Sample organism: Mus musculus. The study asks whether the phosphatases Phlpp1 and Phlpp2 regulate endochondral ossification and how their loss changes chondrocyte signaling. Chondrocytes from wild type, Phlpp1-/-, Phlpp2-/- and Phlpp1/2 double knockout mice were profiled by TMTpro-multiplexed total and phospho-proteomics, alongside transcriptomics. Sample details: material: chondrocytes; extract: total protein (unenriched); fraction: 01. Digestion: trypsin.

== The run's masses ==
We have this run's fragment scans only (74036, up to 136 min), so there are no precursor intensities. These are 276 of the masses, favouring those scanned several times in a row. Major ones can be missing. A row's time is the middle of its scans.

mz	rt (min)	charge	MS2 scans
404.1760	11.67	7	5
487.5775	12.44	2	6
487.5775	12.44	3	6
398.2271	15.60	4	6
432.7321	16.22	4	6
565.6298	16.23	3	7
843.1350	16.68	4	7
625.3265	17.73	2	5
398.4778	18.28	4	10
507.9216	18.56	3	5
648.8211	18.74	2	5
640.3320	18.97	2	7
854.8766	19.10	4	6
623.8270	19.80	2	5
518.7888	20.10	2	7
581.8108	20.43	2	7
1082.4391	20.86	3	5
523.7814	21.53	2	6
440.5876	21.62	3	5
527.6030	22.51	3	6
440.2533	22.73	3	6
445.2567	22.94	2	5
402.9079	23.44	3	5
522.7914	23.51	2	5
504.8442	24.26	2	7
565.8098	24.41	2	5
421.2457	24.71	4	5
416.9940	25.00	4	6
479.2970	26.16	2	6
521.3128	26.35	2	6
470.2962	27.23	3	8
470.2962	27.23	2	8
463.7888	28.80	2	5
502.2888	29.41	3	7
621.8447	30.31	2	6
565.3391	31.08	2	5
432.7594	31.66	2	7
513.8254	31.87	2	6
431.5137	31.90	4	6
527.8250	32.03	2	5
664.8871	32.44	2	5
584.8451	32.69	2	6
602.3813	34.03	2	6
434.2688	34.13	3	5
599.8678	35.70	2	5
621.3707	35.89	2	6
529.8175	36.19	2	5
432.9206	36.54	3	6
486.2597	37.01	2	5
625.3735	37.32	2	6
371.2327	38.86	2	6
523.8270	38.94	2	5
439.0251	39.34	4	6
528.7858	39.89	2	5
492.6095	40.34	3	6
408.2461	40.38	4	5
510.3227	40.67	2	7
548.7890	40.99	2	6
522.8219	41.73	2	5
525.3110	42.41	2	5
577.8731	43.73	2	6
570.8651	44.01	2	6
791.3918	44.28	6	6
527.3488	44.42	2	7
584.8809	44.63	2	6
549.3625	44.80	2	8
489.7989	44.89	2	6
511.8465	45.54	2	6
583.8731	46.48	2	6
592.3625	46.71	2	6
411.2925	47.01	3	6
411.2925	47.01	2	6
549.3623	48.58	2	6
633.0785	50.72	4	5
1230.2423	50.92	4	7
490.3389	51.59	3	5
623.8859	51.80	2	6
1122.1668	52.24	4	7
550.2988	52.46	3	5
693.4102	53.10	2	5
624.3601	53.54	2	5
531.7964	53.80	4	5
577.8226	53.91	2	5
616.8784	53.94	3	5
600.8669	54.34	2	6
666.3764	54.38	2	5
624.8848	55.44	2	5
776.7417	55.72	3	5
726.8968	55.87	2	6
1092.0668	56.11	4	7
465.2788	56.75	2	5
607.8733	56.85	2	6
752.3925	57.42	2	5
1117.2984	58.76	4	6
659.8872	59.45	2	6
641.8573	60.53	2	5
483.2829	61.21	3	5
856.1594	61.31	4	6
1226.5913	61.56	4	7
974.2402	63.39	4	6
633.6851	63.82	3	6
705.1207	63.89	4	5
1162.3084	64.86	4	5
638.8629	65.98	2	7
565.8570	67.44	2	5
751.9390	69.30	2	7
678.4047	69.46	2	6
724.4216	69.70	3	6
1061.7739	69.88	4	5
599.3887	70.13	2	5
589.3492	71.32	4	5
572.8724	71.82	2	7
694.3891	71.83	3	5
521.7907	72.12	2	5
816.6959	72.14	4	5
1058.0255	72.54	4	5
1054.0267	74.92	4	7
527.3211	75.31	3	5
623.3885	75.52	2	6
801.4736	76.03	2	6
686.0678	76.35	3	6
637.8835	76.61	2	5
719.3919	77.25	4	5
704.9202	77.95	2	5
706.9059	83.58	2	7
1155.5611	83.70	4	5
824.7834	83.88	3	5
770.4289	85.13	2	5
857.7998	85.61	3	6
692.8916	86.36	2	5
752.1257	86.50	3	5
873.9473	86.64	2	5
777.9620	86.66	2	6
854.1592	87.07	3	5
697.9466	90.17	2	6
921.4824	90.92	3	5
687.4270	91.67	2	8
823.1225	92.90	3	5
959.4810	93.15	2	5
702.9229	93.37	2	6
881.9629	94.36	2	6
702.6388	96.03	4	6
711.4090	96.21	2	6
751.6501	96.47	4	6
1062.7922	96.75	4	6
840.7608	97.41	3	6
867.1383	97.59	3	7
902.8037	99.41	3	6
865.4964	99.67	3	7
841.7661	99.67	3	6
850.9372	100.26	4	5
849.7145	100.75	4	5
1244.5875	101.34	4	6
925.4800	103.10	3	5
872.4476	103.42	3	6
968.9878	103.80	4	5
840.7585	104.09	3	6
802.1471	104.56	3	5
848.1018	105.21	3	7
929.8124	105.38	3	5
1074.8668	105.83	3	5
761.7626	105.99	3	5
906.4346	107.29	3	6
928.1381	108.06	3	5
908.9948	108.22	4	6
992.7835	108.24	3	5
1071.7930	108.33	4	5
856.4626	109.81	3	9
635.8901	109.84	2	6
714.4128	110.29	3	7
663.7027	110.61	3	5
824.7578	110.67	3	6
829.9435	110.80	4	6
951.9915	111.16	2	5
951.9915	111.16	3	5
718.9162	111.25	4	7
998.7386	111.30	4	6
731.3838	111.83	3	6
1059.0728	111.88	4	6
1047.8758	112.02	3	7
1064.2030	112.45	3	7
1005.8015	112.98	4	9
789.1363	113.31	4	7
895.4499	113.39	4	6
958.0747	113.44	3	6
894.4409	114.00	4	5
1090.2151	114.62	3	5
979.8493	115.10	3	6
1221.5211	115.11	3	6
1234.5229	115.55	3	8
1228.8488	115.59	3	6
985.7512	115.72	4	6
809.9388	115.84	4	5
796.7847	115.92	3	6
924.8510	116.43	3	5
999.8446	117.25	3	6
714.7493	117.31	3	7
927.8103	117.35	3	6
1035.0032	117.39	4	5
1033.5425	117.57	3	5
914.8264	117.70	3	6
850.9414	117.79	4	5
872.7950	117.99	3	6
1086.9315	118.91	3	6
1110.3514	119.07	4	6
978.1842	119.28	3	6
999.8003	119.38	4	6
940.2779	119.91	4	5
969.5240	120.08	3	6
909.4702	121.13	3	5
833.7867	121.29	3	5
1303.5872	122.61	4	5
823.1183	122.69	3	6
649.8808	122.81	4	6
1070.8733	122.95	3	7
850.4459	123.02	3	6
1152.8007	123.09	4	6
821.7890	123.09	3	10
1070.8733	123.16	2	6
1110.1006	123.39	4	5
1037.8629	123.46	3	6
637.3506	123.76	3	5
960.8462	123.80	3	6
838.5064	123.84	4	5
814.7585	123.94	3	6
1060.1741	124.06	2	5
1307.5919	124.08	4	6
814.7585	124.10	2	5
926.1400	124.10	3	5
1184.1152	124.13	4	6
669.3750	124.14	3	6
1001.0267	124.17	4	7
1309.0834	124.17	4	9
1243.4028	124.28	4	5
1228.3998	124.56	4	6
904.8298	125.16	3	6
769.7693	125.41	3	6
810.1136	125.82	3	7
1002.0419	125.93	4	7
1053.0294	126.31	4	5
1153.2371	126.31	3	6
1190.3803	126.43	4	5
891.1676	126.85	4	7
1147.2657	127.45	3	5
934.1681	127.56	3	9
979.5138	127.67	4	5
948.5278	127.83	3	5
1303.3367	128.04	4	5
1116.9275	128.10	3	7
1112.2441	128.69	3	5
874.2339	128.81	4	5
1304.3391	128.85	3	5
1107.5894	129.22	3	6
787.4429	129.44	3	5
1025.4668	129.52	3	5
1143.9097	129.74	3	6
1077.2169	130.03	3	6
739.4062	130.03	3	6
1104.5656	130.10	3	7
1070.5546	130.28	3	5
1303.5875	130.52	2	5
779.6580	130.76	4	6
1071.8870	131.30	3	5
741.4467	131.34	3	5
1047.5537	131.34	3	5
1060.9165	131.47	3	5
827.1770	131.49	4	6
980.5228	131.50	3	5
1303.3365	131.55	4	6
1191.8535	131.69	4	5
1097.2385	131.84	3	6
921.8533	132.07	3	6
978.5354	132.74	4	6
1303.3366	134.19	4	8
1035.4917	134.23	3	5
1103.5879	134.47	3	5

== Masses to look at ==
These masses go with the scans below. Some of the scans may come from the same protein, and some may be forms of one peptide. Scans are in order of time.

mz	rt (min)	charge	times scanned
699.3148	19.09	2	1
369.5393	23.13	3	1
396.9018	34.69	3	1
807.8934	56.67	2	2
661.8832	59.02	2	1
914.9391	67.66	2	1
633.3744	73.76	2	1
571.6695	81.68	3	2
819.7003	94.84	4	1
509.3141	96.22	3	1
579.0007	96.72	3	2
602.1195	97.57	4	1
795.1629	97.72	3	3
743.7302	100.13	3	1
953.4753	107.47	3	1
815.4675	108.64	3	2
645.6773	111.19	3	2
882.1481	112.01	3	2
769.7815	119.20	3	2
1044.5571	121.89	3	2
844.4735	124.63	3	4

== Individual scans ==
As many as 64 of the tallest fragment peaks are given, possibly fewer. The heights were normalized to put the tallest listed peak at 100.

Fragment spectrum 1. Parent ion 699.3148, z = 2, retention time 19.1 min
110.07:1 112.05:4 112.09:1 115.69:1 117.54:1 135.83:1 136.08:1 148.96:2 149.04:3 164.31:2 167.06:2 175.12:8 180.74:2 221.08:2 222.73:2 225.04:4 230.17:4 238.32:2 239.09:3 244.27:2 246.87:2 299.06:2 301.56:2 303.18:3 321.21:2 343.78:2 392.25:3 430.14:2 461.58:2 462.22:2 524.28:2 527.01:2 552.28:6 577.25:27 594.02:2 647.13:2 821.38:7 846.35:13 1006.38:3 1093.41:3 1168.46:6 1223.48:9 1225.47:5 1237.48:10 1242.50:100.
Best candidate: [TMTpro]-SC[Carbamidomethyl]PGDC[Carbamidomethyl]NQR (prob. 0.98)
Interpreted peaks: [(112.09, "imm(R-NH3)"), (175.12, "y1"), (303.18, "y2"), (392.25, "b1"), (430.14, "int C[Carbamidomethyl]PGD"), (524.28, "a2"), (552.28, "b2"), (577.25, "y4"), (821.38, "b5"), (846.35, "y7"), (1006.38, "y8")]

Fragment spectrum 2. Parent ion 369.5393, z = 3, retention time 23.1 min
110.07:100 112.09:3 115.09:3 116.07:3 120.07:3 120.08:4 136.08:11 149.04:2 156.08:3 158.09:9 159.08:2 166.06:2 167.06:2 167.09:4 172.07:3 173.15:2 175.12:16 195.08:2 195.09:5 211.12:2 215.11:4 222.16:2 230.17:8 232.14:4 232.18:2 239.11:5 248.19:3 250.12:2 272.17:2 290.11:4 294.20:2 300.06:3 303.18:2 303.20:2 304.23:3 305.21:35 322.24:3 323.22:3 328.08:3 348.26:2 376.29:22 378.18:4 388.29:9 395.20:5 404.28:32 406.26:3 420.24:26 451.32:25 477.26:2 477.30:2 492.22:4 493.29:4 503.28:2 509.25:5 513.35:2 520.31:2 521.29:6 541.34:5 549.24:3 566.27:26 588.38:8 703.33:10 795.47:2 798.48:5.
Best candidate: [TMTpro]-VHGNYGR (prob. 0.99)
Interpreted peaks: [(110.07, "imm(H)"), (112.09, "imm(R-NH3)"), (136.08, "imm(Y)"), (158.09, "y1-NH3"), (167.09, "int HG-CO"), (172.07, "int GN"), (175.12, "y1"), (195.09, "int HG"), (215.11, "y2-NH3"), (232.14, "y2"), (305.21, "intact tag"), (376.29, "a1"), (378.18, "y3-NH3"), (395.20, "y3"), (404.28, "b1"), (492.22, "y4-NH3"), (509.25, "y4"), (513.35, "a2"), (541.34, "b2"), (549.24, "y5-NH3"), (566.27, "y5"), (703.33, "y6")]

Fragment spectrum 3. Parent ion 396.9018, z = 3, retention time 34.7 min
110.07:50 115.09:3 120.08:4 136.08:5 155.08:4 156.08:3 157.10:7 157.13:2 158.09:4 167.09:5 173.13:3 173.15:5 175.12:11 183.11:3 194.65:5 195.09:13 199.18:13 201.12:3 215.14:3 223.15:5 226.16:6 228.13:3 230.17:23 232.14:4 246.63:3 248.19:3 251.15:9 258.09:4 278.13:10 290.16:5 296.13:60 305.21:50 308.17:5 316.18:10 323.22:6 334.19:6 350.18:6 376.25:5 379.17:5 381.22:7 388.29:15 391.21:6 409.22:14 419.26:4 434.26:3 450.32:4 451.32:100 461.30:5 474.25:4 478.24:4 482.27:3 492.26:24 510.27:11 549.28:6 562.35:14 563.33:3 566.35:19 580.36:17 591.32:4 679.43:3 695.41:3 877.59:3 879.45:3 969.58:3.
Best candidate: TGHITVEK[TMTpro] (prob. 0.99)
Interpreted peaks: [(110.07, "imm(H)"), (167.09, "int GH-CO"), (173.13, "int TV-CO"), (183.11, "int TV-H2O"), (195.09, "int GH"), (201.12, "int TV"), (215.14, "int IT"), (223.15, "int HI-CO"), (226.16, "y1++"), (246.63, "b5-H2O++"), (251.15, "int HI"), (278.13, "b3-H2O"), (296.13, "b3"), (305.21, "intact tag"), (308.17, "int GHI"), (381.22, "a4"), (391.21, "b4-H2O"), (409.22, "b4"), (451.32, "y1"), (482.27, "a5"), (492.26, "b5-H2O"), (510.27, "b5"), (562.35, "y2-H2O"), (580.36, "y2"), (591.32, "b6-H2O"), (679.43, "y3")]

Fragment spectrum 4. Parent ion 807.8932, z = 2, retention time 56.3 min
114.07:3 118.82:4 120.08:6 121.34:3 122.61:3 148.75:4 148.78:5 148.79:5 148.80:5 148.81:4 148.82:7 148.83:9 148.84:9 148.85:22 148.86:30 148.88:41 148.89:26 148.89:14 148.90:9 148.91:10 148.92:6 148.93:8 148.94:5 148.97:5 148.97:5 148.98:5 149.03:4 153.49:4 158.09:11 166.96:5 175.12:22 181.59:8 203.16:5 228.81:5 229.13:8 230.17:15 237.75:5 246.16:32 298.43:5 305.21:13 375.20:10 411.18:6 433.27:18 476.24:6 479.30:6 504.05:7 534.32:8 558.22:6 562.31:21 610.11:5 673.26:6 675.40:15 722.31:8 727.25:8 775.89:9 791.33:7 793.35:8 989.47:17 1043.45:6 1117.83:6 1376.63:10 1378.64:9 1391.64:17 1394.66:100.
Best candidate: [TMTpro]-QELM[Oxidation]ASMEEAR (prob. 0.98)
Interpreted peaks: [(158.09, "y1-NH3"), (175.12, "y1"), (229.13, "y2-NH3"), (246.16, "y2"), (305.21, "intact tag"), (375.20, "y3"), (433.27, "b1"), (534.32, "a2"), (562.31, "b2"), (675.40, "b3"), (722.31, "y6"), (775.89, "parent-CH4SO++"), (793.35, "y7"), (989.47, "y9-CH4SO")]

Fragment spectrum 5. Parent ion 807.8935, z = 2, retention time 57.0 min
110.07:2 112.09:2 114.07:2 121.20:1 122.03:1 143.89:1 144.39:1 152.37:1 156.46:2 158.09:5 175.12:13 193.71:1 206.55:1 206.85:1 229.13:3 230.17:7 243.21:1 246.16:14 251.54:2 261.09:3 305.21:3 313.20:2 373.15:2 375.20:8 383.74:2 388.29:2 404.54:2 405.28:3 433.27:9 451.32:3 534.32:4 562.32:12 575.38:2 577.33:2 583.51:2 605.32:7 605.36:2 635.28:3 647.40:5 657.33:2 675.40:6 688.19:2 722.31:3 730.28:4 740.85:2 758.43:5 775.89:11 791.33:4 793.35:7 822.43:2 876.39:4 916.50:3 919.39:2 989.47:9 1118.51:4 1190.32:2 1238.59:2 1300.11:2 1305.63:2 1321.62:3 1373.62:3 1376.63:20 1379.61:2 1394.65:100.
The same precursor as scan 4. Shared peaks include scan 4's b1, b2, b3, y1, y2, y3, y6 and y7.
Best candidate: [TMTpro]-QELM[Oxidation]ASMEEAR (prob. 0.99)
Interpreted peaks: [(112.09, "imm(R-NH3)"), (158.09, "y1-NH3"), (175.12, "y1"), (229.13, "y2-NH3"), (246.16, "y2"), (305.21, "intact tag"), (375.20, "y3"), (405.28, "a1"), (433.27, "b1"), (534.32, "a2"), (562.32, "b2"), (635.28, "y5"), (647.40, "a3"), (675.40, "b3"), (722.31, "y6"), (758.43, "b4-CH4SO"), (775.89, "parent-CH4SO++"), (793.35, "y7"), (822.43, "b4"), (876.39, "y8-CH4SO"), (916.50, "b6-CH4SO"), (989.47, "y9-CH4SO"), (1118.51, "y10-CH4SO"), (1305.63, "b9-CH4SO")]

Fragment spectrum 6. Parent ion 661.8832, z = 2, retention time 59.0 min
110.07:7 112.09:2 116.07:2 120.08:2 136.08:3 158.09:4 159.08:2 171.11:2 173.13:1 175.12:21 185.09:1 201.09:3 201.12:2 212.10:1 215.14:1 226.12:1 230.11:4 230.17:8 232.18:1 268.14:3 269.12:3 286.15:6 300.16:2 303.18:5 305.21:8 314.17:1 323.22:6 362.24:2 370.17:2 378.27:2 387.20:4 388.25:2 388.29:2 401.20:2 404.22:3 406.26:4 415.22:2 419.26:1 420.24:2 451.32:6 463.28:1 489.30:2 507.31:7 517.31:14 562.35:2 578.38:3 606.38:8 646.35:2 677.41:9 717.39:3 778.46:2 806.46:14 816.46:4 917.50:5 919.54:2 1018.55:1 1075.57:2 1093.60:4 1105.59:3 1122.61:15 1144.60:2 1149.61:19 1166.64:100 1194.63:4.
Best candidate: [TMTpro]-TTVAELTQR (prob. 0.99)
Interpreted peaks: [(112.09, "imm(R-NH3)"), (158.09, "y1-NH3"), (175.12, "y1"), (286.15, "y2-NH3"), (300.16, "int VAE"), (303.18, "y2"), (305.21, "intact tag"), (314.17, "int AEL"), (378.27, "a1"), (387.20, "y3-NH3"), (401.20, "int TVAE"), (404.22, "y3"), (406.26, "b1"), (415.22, "int AELT"), (489.30, "b2-H2O"), (507.31, "b2"), (517.31, "y4"), (578.38, "a3"), (606.38, "b3"), (646.35, "y5"), (677.41, "b4"), (717.39, "y6"), (778.46, "a5"), (806.46, "b5"), (816.46, "y7"), (917.50, "y8"), (919.54, "b6")]

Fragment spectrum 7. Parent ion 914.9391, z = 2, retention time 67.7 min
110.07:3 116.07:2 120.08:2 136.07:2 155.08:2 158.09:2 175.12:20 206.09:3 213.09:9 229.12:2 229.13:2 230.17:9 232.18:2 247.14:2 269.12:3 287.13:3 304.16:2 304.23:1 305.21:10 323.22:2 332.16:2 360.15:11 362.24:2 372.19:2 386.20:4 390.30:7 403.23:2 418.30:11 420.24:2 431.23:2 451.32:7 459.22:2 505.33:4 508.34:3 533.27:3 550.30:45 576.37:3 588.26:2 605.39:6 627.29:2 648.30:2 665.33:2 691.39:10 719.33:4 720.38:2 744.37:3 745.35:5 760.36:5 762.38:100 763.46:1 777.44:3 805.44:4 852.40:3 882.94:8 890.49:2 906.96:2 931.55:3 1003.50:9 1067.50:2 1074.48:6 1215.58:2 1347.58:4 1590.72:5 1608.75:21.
Best candidate: [TMTpro]-LSADNM[Oxidation]DPDFVER (prob. 0.99)
Interpreted peaks: [(120.08, "imm(F)"), (158.09, "y1-NH3"), (175.12, "y1"), (213.09, "int DP"), (229.12, "int VE"), (247.14, "int FV"), (287.13, "y2-NH3"), (304.16, "y2"), (305.21, "intact tag"), (360.15, "int PDF"), (386.20, "y3-NH3"), (390.30, "a1"), (403.23, "y3"), (418.30, "b1"), (459.22, "int PDFV"), (505.33, "b2"), (533.27, "y4-NH3"), (550.30, "y4"), (576.37, "b3"), (588.26, "int PDFVE"), (648.30, "y5-NH3"), (665.33, "y5"), (691.39, "b4"), (744.37, "y6-H2O"), (745.35, "y6-NH3"), (762.38, "y6"), (777.44, "a5"), (805.44, "b5"), (882.94, "parent-CH4SO++"), (1003.50, "b7-CH4SO"), (1067.50, "b7"), (1074.48, "y9-CH4SO"), (1215.58, "b9-CH4SO"), (1347.58, "y12-CH4SO")]

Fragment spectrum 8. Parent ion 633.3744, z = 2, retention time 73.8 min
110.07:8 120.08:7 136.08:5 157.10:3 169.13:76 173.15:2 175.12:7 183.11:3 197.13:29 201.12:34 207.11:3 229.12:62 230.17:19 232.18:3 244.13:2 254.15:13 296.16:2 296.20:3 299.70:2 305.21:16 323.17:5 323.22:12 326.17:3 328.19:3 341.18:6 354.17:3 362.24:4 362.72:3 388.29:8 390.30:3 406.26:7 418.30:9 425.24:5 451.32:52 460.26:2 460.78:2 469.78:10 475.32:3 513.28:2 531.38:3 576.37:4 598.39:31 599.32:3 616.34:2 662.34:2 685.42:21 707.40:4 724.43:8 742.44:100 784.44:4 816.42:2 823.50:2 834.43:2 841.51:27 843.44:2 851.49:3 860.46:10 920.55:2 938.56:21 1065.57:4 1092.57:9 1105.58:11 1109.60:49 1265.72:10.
Best candidate: VEVPVGSFK[TMTpro] (prob. 0.99)
Interpreted peaks: [(120.08, "imm(F)"), (157.10, "int VG"), (169.13, "int VP-CO"), (197.13, "int VP"), (201.12, "a2"), (229.12, "b2"), (244.13, "int VGS"), (254.15, "int PVG"), (296.20, "int VPV"), (305.21, "intact tag"), (326.17, "int EVP"), (328.19, "b3"), (341.18, "int PVGS"), (362.72, "y4-H2O++"), (425.24, "b4"), (451.32, "y1"), (460.78, "y6-H2O++"), (469.78, "y6++"), (598.39, "y2"), (685.42, "y3"), (724.43, "y4-H2O"), (742.44, "y4"), (823.50, "y5-H2O"), (841.51, "y5"), (920.55, "y6-H2O"), (938.56, "y6")]

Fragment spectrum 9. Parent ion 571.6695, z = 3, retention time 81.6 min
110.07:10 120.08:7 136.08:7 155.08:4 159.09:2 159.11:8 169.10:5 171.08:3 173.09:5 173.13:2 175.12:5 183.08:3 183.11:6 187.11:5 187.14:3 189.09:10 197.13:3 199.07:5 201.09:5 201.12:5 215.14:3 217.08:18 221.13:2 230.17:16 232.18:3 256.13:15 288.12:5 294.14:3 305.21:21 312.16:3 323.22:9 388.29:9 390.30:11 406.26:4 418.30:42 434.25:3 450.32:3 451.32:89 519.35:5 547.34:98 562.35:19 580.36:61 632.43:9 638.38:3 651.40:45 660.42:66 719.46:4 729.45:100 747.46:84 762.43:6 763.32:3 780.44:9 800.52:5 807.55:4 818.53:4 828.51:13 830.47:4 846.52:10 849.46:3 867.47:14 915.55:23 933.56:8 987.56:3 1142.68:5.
Best candidate: [TMTpro]-IEISVSEAEK[TMTpro] (prob. 0.99)
Interpreted peaks: [(159.11, "int SV-CO"), (169.10, "int SV-H2O"), (173.09, "int EA-CO"), (173.13, "int IS-CO"), (183.08, "int EA-H2O"), (183.11, "int IS-H2O"), (187.11, "int SV"), (189.09, "int SE-CO"), (199.07, "int SE-H2O"), (201.09, "int EA"), (201.12, "int IS"), (217.08, "int SE"), (288.12, "int SEA"), (305.21, "intact tag"), (390.30, "a1"), (418.30, "b1"), (451.32, "y1"), (519.35, "a2"), (547.34, "b2"), (562.35, "y2-H2O"), (580.36, "y2"), (632.43, "a3"), (651.40, "y3"), (660.42, "b3"), (719.46, "a4"), (729.45, "b4-H2O"), (747.46, "b4"), (762.43, "y4-H2O"), (780.44, "y4"), (818.53, "a5"), (828.51, "b5-H2O"), (846.52, "b5"), (849.46, "y5-H2O"), (867.47, "y5"), (915.55, "b6-H2O"), (933.56, "b6")]

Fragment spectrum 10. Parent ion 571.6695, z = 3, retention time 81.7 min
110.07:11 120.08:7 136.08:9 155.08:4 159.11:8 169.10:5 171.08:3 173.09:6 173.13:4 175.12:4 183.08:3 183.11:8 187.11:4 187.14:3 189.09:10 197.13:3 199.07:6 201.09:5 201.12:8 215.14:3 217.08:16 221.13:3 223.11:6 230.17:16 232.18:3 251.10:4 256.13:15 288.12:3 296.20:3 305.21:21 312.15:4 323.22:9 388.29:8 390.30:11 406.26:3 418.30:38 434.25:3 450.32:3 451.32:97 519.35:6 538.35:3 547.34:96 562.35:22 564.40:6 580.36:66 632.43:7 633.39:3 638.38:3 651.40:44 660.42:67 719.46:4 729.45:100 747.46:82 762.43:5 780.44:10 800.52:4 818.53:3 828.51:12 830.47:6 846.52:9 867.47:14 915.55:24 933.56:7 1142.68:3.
The same precursor as scan 9 and at about the same time. The peaks in common include that scan's b4, b5, b6, y1, y2, y3, y4 and y5.
Best candidate: [TMTpro]-IEISVSEAEK[TMTpro] (prob. 0.99)
Interpreted peaks: [(159.11, "int SV-CO"), (169.10, "int SV-H2O"), (173.09, "int EA-CO"), (173.13, "int IS-CO"), (183.08, "int EA-H2O"), (183.11, "int IS-H2O"), (187.11, "int SV"), (189.09, "int SE-CO"), (199.07, "int SE-H2O"), (201.09, "int EA"), (201.12, "int IS"), (217.08, "int SE"), (288.12, "int SEA"), (305.21, "intact tag"), (390.30, "a1"), (418.30, "b1"), (451.32, "y1"), (519.35, "a2"), (547.34, "b2"), (562.35, "y2-H2O"), (580.36, "y2"), (632.43, "a3"), (633.39, "y3-H2O"), (651.40, "y3"), (660.42, "b3"), (719.46, "a4"), (729.45, "b4-H2O"), (747.46, "b4"), (762.43, "y4-H2O"), (780.44, "y4"), (818.53, "a5"), (828.51, "b5-H2O"), (846.52, "b5"), (867.47, "y5"), (915.55, "b6-H2O"), (933.56, "b6")]

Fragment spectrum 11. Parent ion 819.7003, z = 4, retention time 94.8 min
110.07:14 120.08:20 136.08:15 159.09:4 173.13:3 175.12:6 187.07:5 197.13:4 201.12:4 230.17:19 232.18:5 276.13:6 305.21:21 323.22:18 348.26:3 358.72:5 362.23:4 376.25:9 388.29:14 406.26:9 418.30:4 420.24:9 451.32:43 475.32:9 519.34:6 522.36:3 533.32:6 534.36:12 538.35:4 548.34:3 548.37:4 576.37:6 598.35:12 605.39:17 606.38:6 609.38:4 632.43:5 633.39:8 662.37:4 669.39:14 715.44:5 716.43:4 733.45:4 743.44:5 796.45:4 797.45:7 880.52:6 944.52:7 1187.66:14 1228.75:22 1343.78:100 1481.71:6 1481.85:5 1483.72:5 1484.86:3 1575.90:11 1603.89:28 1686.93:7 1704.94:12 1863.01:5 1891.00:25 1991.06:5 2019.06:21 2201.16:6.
Best candidate: [TMTpro]-AVTGYK[TMTpro]DPYTGEQISLFQAM[Oxidation]K[TMTpro] (prob. 0.99)
Interpreted peaks: [(120.08, "imm(F)"), (136.08, "imm(Y)"), (173.13, "int VT-CO"), (187.07, "int GE"), (201.12, "int VT"), (276.13, "int FQ"), (305.21, "intact tag"), (348.26, "a1"), (376.25, "b1"), (451.32, "y1"), (475.32, "b2"), (534.36, "y2-CH4SO"), (548.34, "int K[TMTpro]D"), (548.37, "a3"), (576.37, "b3"), (598.35, "y2"), (605.39, "a4"), (633.39, "b4"), (669.39, "y3"), (733.45, "y4-CH4SO"), (796.45, "b5"), (797.45, "y4"), (880.52, "y5-CH4SO"), (944.52, "y5"), (1228.75, "b6"), (1343.78, "b7"), (1575.90, "a9"), (1603.89, "b9"), (1686.93, "b10-H2O"), (1704.94, "b10"), (1863.01, "a12"), (1891.00, "b12"), (1991.06, "a13"), (2019.06, "b13"), (2201.16, "b15-H2O")]

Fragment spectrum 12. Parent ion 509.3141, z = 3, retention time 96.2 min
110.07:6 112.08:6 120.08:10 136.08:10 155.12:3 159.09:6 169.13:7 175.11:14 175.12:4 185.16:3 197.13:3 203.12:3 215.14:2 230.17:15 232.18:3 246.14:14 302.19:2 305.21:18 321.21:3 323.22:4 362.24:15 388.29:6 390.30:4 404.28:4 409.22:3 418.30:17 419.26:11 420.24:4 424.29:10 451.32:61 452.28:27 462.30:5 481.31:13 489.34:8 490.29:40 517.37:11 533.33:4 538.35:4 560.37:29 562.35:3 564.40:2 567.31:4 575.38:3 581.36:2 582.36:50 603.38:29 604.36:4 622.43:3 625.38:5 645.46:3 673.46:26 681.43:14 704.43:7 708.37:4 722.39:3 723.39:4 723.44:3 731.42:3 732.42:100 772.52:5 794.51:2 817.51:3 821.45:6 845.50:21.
Best candidate: [TMTpro]-NALEIVMK[TMTpro] (prob. 0.99)
Interpreted peaks: [(305.21, "intact tag"), (419.26, "b1"), (451.32, "y1"), (462.30, "a2"), (490.29, "b2"), (575.38, "a3"), (582.36, "y2"), (603.38, "b3"), (681.43, "y3"), (704.43, "a4"), (732.42, "b4"), (794.51, "y4"), (817.51, "a5"), (845.50, "b5")]

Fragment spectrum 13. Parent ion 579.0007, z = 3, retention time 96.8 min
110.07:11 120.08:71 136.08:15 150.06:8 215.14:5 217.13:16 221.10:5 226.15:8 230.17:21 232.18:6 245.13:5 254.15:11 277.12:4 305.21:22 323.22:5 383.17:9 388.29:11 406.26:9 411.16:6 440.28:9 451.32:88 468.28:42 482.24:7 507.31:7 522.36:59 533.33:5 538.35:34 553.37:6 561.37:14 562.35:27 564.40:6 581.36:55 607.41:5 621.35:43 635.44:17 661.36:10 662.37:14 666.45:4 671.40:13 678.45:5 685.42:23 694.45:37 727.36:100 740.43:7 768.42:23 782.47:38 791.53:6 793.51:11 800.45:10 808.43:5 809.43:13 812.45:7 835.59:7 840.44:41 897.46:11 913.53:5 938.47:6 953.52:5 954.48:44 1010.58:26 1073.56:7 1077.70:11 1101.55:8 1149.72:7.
Best candidate: [TMTpro]-YGSDIIPFSK[TMTpro] (prob. 0.90)
Interpreted peaks: [(120.08, "imm(F)"), (136.08, "imm(Y)"), (305.21, "intact tag"), (440.28, "a1"), (451.32, "y1"), (468.28, "b1"), (538.35, "y2"), (685.42, "y3"), (727.36, "b4"), (782.47, "y4"), (812.45, "a5"), (840.44, "b5"), (953.52, "b6")]

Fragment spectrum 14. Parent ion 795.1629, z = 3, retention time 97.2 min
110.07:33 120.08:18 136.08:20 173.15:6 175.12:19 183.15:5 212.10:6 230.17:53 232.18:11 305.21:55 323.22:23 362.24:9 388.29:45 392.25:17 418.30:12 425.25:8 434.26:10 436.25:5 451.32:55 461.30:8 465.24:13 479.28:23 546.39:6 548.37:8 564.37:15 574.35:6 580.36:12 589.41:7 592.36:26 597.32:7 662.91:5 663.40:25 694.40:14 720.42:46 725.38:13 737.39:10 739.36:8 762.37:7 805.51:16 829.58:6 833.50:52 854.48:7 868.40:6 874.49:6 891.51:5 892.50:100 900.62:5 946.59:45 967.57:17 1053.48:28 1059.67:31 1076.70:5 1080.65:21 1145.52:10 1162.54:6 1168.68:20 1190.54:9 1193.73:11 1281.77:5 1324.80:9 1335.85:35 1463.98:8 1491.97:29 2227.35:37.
Best candidate: [TMTpro]-SSIAGLLLK[TMTpro]PTNEK[TMTpro] (prob. 0.99)
Interpreted peaks: [(305.21, "intact tag"), (392.25, "b1"), (451.32, "y1"), (479.28, "b2"), (546.39, "int LK[TMTpro]"), (564.37, "a3"), (574.35, "b3-H2O"), (580.36, "y2"), (592.36, "b3"), (662.91, "y6++"), (663.40, "b4"), (694.40, "y3"), (720.42, "b5"), (805.51, "a6"), (833.50, "b6"), (874.49, "y5-H2O"), (892.50, "y5"), (946.59, "b7"), (1059.67, "b8"), (1324.80, "y6"), (1463.98, "a9"), (1491.97, "b9")]

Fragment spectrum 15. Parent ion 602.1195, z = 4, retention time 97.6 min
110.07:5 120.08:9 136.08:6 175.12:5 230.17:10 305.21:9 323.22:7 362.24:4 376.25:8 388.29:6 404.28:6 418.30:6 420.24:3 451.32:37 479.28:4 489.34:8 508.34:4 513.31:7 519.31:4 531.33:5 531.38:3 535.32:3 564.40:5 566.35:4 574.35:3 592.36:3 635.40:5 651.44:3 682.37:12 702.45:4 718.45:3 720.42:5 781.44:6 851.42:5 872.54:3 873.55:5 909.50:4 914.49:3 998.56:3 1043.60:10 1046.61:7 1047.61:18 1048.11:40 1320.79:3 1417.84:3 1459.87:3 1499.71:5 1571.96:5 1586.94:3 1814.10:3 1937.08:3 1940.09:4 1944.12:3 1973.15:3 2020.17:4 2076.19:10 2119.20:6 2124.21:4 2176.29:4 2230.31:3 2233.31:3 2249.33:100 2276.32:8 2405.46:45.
Best candidate: [TMTpro]-SSIAGLLLK[TMTpro]PTNEK[TMTpro] with a sodium ion in place of a proton (+21.982 Da) (unlocalised) (prob. 0.40)
Interpreted peaks: [(305.21, "intact tag"), (451.32, "y1"), (479.28, "b2"), (574.35, "b3-H2O"), (592.36, "b3"), (720.42, "b5"), (914.49, "y5"), (1459.87, "y7"), (1814.10, "y11"), (2405.46, "parent")]

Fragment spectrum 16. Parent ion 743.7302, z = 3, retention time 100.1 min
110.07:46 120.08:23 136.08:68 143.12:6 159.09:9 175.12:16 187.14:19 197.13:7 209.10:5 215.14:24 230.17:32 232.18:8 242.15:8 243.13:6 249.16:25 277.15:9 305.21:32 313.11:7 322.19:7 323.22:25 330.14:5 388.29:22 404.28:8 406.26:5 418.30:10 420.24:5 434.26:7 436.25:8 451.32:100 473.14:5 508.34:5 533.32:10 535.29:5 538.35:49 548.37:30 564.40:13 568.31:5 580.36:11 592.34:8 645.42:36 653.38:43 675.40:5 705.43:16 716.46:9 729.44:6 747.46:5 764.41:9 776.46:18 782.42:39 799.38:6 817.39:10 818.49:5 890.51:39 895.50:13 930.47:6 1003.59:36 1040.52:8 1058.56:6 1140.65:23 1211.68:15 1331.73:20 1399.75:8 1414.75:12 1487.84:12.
Best candidate: TLLQGSGC[Carbamidomethyl]LAGIYLEDSK[TMTpro] (prob. 0.99)
Interpreted peaks: [(136.08, "imm(Y)"), (187.14, "a2"), (197.13, "b2-H2O"), (215.14, "b2"), (242.15, "int LAG"), (305.21, "intact tag"), (330.14, "int QGSG"), (451.32, "y1"), (538.35, "y2"), (653.38, "y3"), (764.41, "y4-H2O"), (782.42, "y4"), (799.38, "b8-H2O"), (817.39, "b8"), (895.50, "y5"), (930.47, "b9"), (1040.52, "b11-H2O"), (1058.56, "y6")]

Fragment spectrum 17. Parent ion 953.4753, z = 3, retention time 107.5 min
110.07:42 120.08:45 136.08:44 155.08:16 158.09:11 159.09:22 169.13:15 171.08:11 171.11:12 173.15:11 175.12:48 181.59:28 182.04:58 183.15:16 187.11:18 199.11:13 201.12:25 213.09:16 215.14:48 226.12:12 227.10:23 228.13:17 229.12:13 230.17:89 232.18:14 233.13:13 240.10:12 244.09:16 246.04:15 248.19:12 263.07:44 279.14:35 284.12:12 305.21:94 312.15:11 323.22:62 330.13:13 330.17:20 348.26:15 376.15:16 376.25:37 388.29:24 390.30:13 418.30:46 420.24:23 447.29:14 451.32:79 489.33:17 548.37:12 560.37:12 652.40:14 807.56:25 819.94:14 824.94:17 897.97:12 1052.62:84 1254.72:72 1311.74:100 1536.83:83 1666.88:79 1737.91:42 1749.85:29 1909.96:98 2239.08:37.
Best candidate: [TMTpro]-AK[TMTpro]EDTTGPEEAGDVDDLLDM[Oxidation]I (prob. 0.99)
Interpreted peaks: [(215.14, "y2-CH4SO"), (244.09, "int AGD"), (279.14, "y2"), (284.12, "int GPE"), (305.21, "intact tag"), (330.13, "int EEA"), (330.17, "y3-CH4SO"), (348.26, "a1"), (376.15, "y3-H2O"), (376.25, "b1"), (824.94, "b10-H2O++"), (897.97, "b12++"), (1052.62, "b4"), (1254.72, "b6"), (1311.74, "b7"), (1666.88, "b10"), (1737.91, "b11"), (1909.96, "b13"), (2239.08, "b16")]

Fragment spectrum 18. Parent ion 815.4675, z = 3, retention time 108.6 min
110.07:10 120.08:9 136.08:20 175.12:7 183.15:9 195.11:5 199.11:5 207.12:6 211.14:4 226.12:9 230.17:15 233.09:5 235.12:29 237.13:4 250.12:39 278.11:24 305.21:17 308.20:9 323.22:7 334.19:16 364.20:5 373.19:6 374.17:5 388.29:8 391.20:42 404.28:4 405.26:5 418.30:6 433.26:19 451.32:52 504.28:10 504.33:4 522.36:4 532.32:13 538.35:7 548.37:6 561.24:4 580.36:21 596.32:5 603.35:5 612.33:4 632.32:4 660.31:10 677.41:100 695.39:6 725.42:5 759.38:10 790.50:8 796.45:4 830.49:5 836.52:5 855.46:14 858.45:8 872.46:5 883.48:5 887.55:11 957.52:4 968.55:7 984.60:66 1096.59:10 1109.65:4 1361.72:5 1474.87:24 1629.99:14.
Best candidate: NYLLVYYPHVVVPPLPEK[TMTpro] (prob. 0.99)
Interpreted peaks: [(110.07, "imm(H)"), (136.08, "imm(Y)"), (183.15, "int PL-CO"), (195.11, "int PP"), (207.12, "int PH-CO"), (211.14, "int PL"), (235.12, "int PH"), (237.13, "int HV"), (250.12, "a2"), (278.11, "b2"), (305.21, "intact tag"), (308.20, "int PPL"), (334.19, "int PHV"), (373.19, "b3-H2O"), (374.17, "b3-NH3"), (391.20, "b3"), (433.26, "int PHVV"), (451.32, "y1"), (504.28, "b4"), (532.32, "int PHVVV"), (561.24, "int YYPH"), (580.36, "y2"), (603.35, "b5"), (677.41, "y3"), (790.50, "y4"), (887.55, "y5"), (984.60, "y6"), (1361.72, "b11")]

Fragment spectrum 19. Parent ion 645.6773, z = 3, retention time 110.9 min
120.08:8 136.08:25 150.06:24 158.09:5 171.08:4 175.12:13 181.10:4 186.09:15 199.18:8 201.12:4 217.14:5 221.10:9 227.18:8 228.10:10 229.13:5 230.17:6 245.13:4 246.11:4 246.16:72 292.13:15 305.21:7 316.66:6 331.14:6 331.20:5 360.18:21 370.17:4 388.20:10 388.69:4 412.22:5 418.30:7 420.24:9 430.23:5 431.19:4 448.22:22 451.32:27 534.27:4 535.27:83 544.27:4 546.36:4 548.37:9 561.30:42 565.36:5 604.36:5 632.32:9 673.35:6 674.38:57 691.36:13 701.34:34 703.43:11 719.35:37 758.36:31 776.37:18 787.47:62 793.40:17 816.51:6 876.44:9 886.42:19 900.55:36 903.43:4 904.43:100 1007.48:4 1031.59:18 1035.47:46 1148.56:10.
Best candidate: [TMTpro]-DDPSGQMLLLLSDAR (prob. 0.99)
Interpreted peaks: [(158.09, "y1-NH3"), (175.12, "y1"), (181.10, "y3++"), (186.09, "int GQ"), (199.18, "int LL-CO"), (201.12, "int LS"), (217.14, "int ML-CO"), (227.18, "int LL"), (229.13, "y2-NH3"), (245.13, "int ML"), (246.16, "y2"), (305.21, "intact tag"), (370.17, "int PSGQ"), (420.24, "b1"), (431.19, "y4-NH3"), (448.22, "y4"), (535.27, "b2"), (544.27, "y5-NH3"), (561.30, "y5"), (632.32, "b3"), (674.38, "y6"), (691.36, "a4"), (701.34, "b4-H2O"), (719.35, "b4"), (758.36, "b5-H2O"), (776.37, "b5"), (787.47, "y7"), (876.44, "a6"), (886.42, "b6-H2O"), (900.55, "y8"), (904.43, "b6"), (1007.48, "a7"), (1031.59, "y9"), (1035.47, "b7"), (1148.56, "b8")]

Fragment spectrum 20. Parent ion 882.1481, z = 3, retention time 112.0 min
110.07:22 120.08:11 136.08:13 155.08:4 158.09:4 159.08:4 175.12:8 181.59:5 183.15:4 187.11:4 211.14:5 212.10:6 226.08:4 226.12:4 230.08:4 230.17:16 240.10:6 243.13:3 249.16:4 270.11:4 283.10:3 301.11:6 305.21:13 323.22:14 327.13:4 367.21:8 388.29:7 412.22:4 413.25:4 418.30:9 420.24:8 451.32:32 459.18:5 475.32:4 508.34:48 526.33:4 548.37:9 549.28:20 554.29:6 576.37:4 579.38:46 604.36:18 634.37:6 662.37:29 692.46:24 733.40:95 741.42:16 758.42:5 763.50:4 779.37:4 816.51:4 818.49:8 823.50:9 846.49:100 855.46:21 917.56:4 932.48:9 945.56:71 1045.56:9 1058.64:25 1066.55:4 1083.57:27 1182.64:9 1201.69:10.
Best candidate: [TMTpro]-DEIALVLYGTDGTDNALAGK[TMTpro] (prob. 0.99)
Interpreted peaks: [(136.08, "imm(Y)"), (159.08, "int GT"), (230.08, "int DN"), (243.13, "int EI"), (301.11, "int DNA"), (305.21, "intact tag"), (420.24, "b1"), (451.32, "y1"), (508.34, "y2"), (549.28, "b2"), (579.38, "y3"), (634.37, "a3"), (662.37, "b3"), (692.46, "y4"), (733.40, "b4"), (763.50, "y5"), (818.49, "a5"), (846.49, "b5"), (917.56, "a6"), (945.56, "b6"), (1058.64, "b7")]

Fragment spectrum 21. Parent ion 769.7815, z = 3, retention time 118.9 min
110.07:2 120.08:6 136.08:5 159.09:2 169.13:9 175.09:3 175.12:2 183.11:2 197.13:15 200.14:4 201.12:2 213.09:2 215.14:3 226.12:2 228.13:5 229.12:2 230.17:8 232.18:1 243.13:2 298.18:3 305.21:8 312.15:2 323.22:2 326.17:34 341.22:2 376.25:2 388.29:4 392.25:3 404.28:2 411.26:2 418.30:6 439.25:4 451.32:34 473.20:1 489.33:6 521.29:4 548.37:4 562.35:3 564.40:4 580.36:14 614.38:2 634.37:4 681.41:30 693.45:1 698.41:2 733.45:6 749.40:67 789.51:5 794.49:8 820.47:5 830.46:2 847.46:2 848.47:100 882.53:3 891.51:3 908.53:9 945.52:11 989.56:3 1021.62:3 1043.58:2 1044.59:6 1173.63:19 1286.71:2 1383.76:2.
Best candidate: [TMTpro]-SELDVPVEILNITEK[TMTpro] (prob. 0.99)
Interpreted peaks: [(169.13, "int VP-CO"), (197.13, "int VP"), (200.14, "int LN-CO"), (201.12, "int LD-CO"), (215.14, "int IT"), (228.13, "int LN"), (229.12, "int LD"), (243.13, "int EL"), (305.21, "intact tag"), (312.15, "int DVP"), (326.17, "int PVE"), (341.22, "int ILN"), (392.25, "b1"), (439.25, "int PVEI"), (451.32, "y1"), (521.29, "b2"), (562.35, "y2-H2O"), (580.36, "y2"), (634.37, "b3"), (681.41, "y3"), (749.40, "b4"), (794.49, "y4"), (820.47, "a5"), (830.46, "b5-H2O"), (848.47, "b5"), (891.51, "y5-NH3"), (908.53, "y5"), (945.52, "b6"), (1021.62, "y6"), (1044.59, "b7"), (1173.63, "b8"), (1286.71, "b9")]

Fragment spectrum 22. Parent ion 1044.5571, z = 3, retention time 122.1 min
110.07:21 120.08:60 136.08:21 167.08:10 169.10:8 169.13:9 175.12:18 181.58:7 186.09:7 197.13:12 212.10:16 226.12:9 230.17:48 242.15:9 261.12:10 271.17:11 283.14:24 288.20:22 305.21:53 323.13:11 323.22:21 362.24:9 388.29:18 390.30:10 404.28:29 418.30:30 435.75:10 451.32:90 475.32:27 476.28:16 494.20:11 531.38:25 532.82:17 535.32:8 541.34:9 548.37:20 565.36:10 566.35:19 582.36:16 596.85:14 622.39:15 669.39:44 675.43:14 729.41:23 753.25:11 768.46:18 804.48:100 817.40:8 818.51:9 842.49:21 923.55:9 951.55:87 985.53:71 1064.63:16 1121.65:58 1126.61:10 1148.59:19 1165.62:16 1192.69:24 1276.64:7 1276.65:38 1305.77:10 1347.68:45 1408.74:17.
Best candidate: [TMTpro]-LISGEFIGALAMSEPNAGSDVVSMK[TMTpro] (prob. 0.99)
Interpreted peaks: [(120.08, "imm(F)"), (186.09, "int NA"), (212.10, "int PN"), (242.15, "int IGA"), (283.14, "int PNA"), (305.21, "intact tag"), (390.30, "a1"), (418.30, "b1"), (451.32, "y1"), (531.38, "b2"), (582.36, "y2"), (669.39, "y3"), (675.43, "b4"), (768.46, "y4"), (804.48, "b5"), (923.55, "a6"), (951.55, "b6"), (1064.63, "b7"), (1121.65, "b8"), (1126.61, "y8"), (1192.69, "b9"), (1305.77, "b10"), (1408.74, "y11")]

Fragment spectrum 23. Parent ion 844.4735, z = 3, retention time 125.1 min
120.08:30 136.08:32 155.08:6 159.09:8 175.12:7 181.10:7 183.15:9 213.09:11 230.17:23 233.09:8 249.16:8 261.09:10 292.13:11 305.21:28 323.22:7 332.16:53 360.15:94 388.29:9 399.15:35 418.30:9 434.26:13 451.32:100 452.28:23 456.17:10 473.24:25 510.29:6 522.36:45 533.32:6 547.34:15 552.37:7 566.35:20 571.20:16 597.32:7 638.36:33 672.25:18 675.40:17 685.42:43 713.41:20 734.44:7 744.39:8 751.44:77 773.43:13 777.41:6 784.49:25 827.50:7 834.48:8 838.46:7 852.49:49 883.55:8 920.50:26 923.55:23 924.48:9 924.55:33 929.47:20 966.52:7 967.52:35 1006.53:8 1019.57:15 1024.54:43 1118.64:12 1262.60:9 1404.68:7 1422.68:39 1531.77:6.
Best candidate: [TMTpro]-FWITN[Deamidated]GPDADILVVYAK[TMTpro] (prob. 0.99)
Interpreted peaks: [(120.08, "imm(F)"), (136.08, "imm(Y)"), (155.08, "int GP"), (159.09, "imm(W)"), (213.09, "int PD"), (305.21, "intact tag"), (399.15, "int PDAD"), (451.32, "y1"), (452.28, "b1"), (522.36, "y2"), (638.36, "b2"), (685.42, "y3"), (751.44, "b3"), (784.49, "y4"), (834.48, "b4-H2O"), (838.46, "parent-H2O+++"), (852.49, "b4"), (883.55, "y5"), (967.52, "b5"), (1006.53, "b6-H2O"), (1024.54, "b6"), (1404.68, "b10-H2O"), (1422.68, "b10")]

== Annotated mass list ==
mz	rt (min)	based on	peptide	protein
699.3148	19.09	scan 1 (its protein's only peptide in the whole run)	[TMTpro]-SC[Carbamidomethyl]PGDC[Carbamidomethyl]NQR	Tnxb (rests on one peptide)
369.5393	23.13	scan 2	[TMTpro]-VHGNYGR	Snx4
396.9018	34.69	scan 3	TGHITVEK[TMTpro]	Plec
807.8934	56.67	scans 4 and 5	[TMTpro]-QELM[Oxidation]ASMEEAR	Plec
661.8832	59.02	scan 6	[TMTpro]-TTVAELTQR	Plec
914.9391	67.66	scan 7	[TMTpro]-LSADNM[Oxidation]DPDFVER	Snx4
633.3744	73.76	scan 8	VEVPVGSFK[TMTpro]	Plec
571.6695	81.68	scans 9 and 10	[TMTpro]-IEISVSEAEK[TMTpro]	Snx4
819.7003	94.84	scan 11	[TMTpro]-AVTGYK[TMTpro]DPYTGEQISLFQAM[Oxidation]K[TMTpro]	Plec
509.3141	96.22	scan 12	[TMTpro]-NALEIVMK[TMTpro]	Sbno1
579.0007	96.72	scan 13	[TMTpro]-YGSDIIPFSK[TMTpro]	Xrcc5
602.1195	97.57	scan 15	[TMTpro]-SSIAGLLLK[TMTpro]PTNEK[TMTpro], carrying a sodium ion in place of a proton (+21.982 Da) at an undetermined site (only a guess)	Plec, if the peptide is right
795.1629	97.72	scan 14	[TMTpro]-SSIAGLLLK[TMTpro]PTNEK[TMTpro]	Plec
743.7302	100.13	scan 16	TLLQGSGC[Carbamidomethyl]LAGIYLEDSK[TMTpro]	Plec
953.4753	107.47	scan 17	[TMTpro]-AK[TMTpro]EDTTGPEEAGDVDDLLDM[Oxidation]I	Xrcc5
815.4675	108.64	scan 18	NYLLVYYPHVVVPPLPEK[TMTpro]	Snx4
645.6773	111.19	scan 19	[TMTpro]-DDPSGQMLLLLSDAR	Plec
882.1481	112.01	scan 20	[TMTpro]-DEIALVLYGTDGTDNALAGK[TMTpro]	Xrcc5
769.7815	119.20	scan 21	[TMTpro]-SELDVPVEILNITEK[TMTpro]	Sbno1
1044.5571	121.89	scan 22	[TMTpro]-LISGEFIGALAMSEPNAGSDVVSMK[TMTpro]	Ivd
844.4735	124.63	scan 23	[TMTpro]-FWITN[Deamidated]GPDADILVVYAK[TMTpro]	Ivd

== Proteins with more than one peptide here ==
- Scans 2, 7, 9, 10 and 18: 4 peptides of Sorting nexin-4 (Snx4, Q91YJ2). These scans cover residues 58-67, 115-132, 141-153 and 254-260 of its 450 residues.
- Scans 3, 4, 5, 6, 8, 11, 14, 16 and 19: 8 peptides of Plectin (Plec, Q9QXS1). These scans cover residues 2691-2701, 2821-2829, 2840-2853, 2917-2937, 3091-3098, 3383-3391, 3493-3510 and 4011-4025 of its 4691 residues. Scan 15 may belong here too.
- Scans 12 and 21: 2 peptides of Protein strawberry notch homolog 1 (Sbno1, Q689Z5). These scans cover residues 908-922 and 1041-1048 of its 1390 residues.
- Scans 13, 17 and 20: 3 peptides of X-ray repair cross-complementing protein 5 (Xrcc5, P27641). These scans cover residues 52-71, 316-325 and 712-732 of its 732 residues.
- Scans 22 and 23: 2 peptides of Isovaleryl-CoA dehydrogenase, mitochondrial (Ivd, Q9JHI5). These scans cover residues 154-178 and 195-211 of its 424 residues.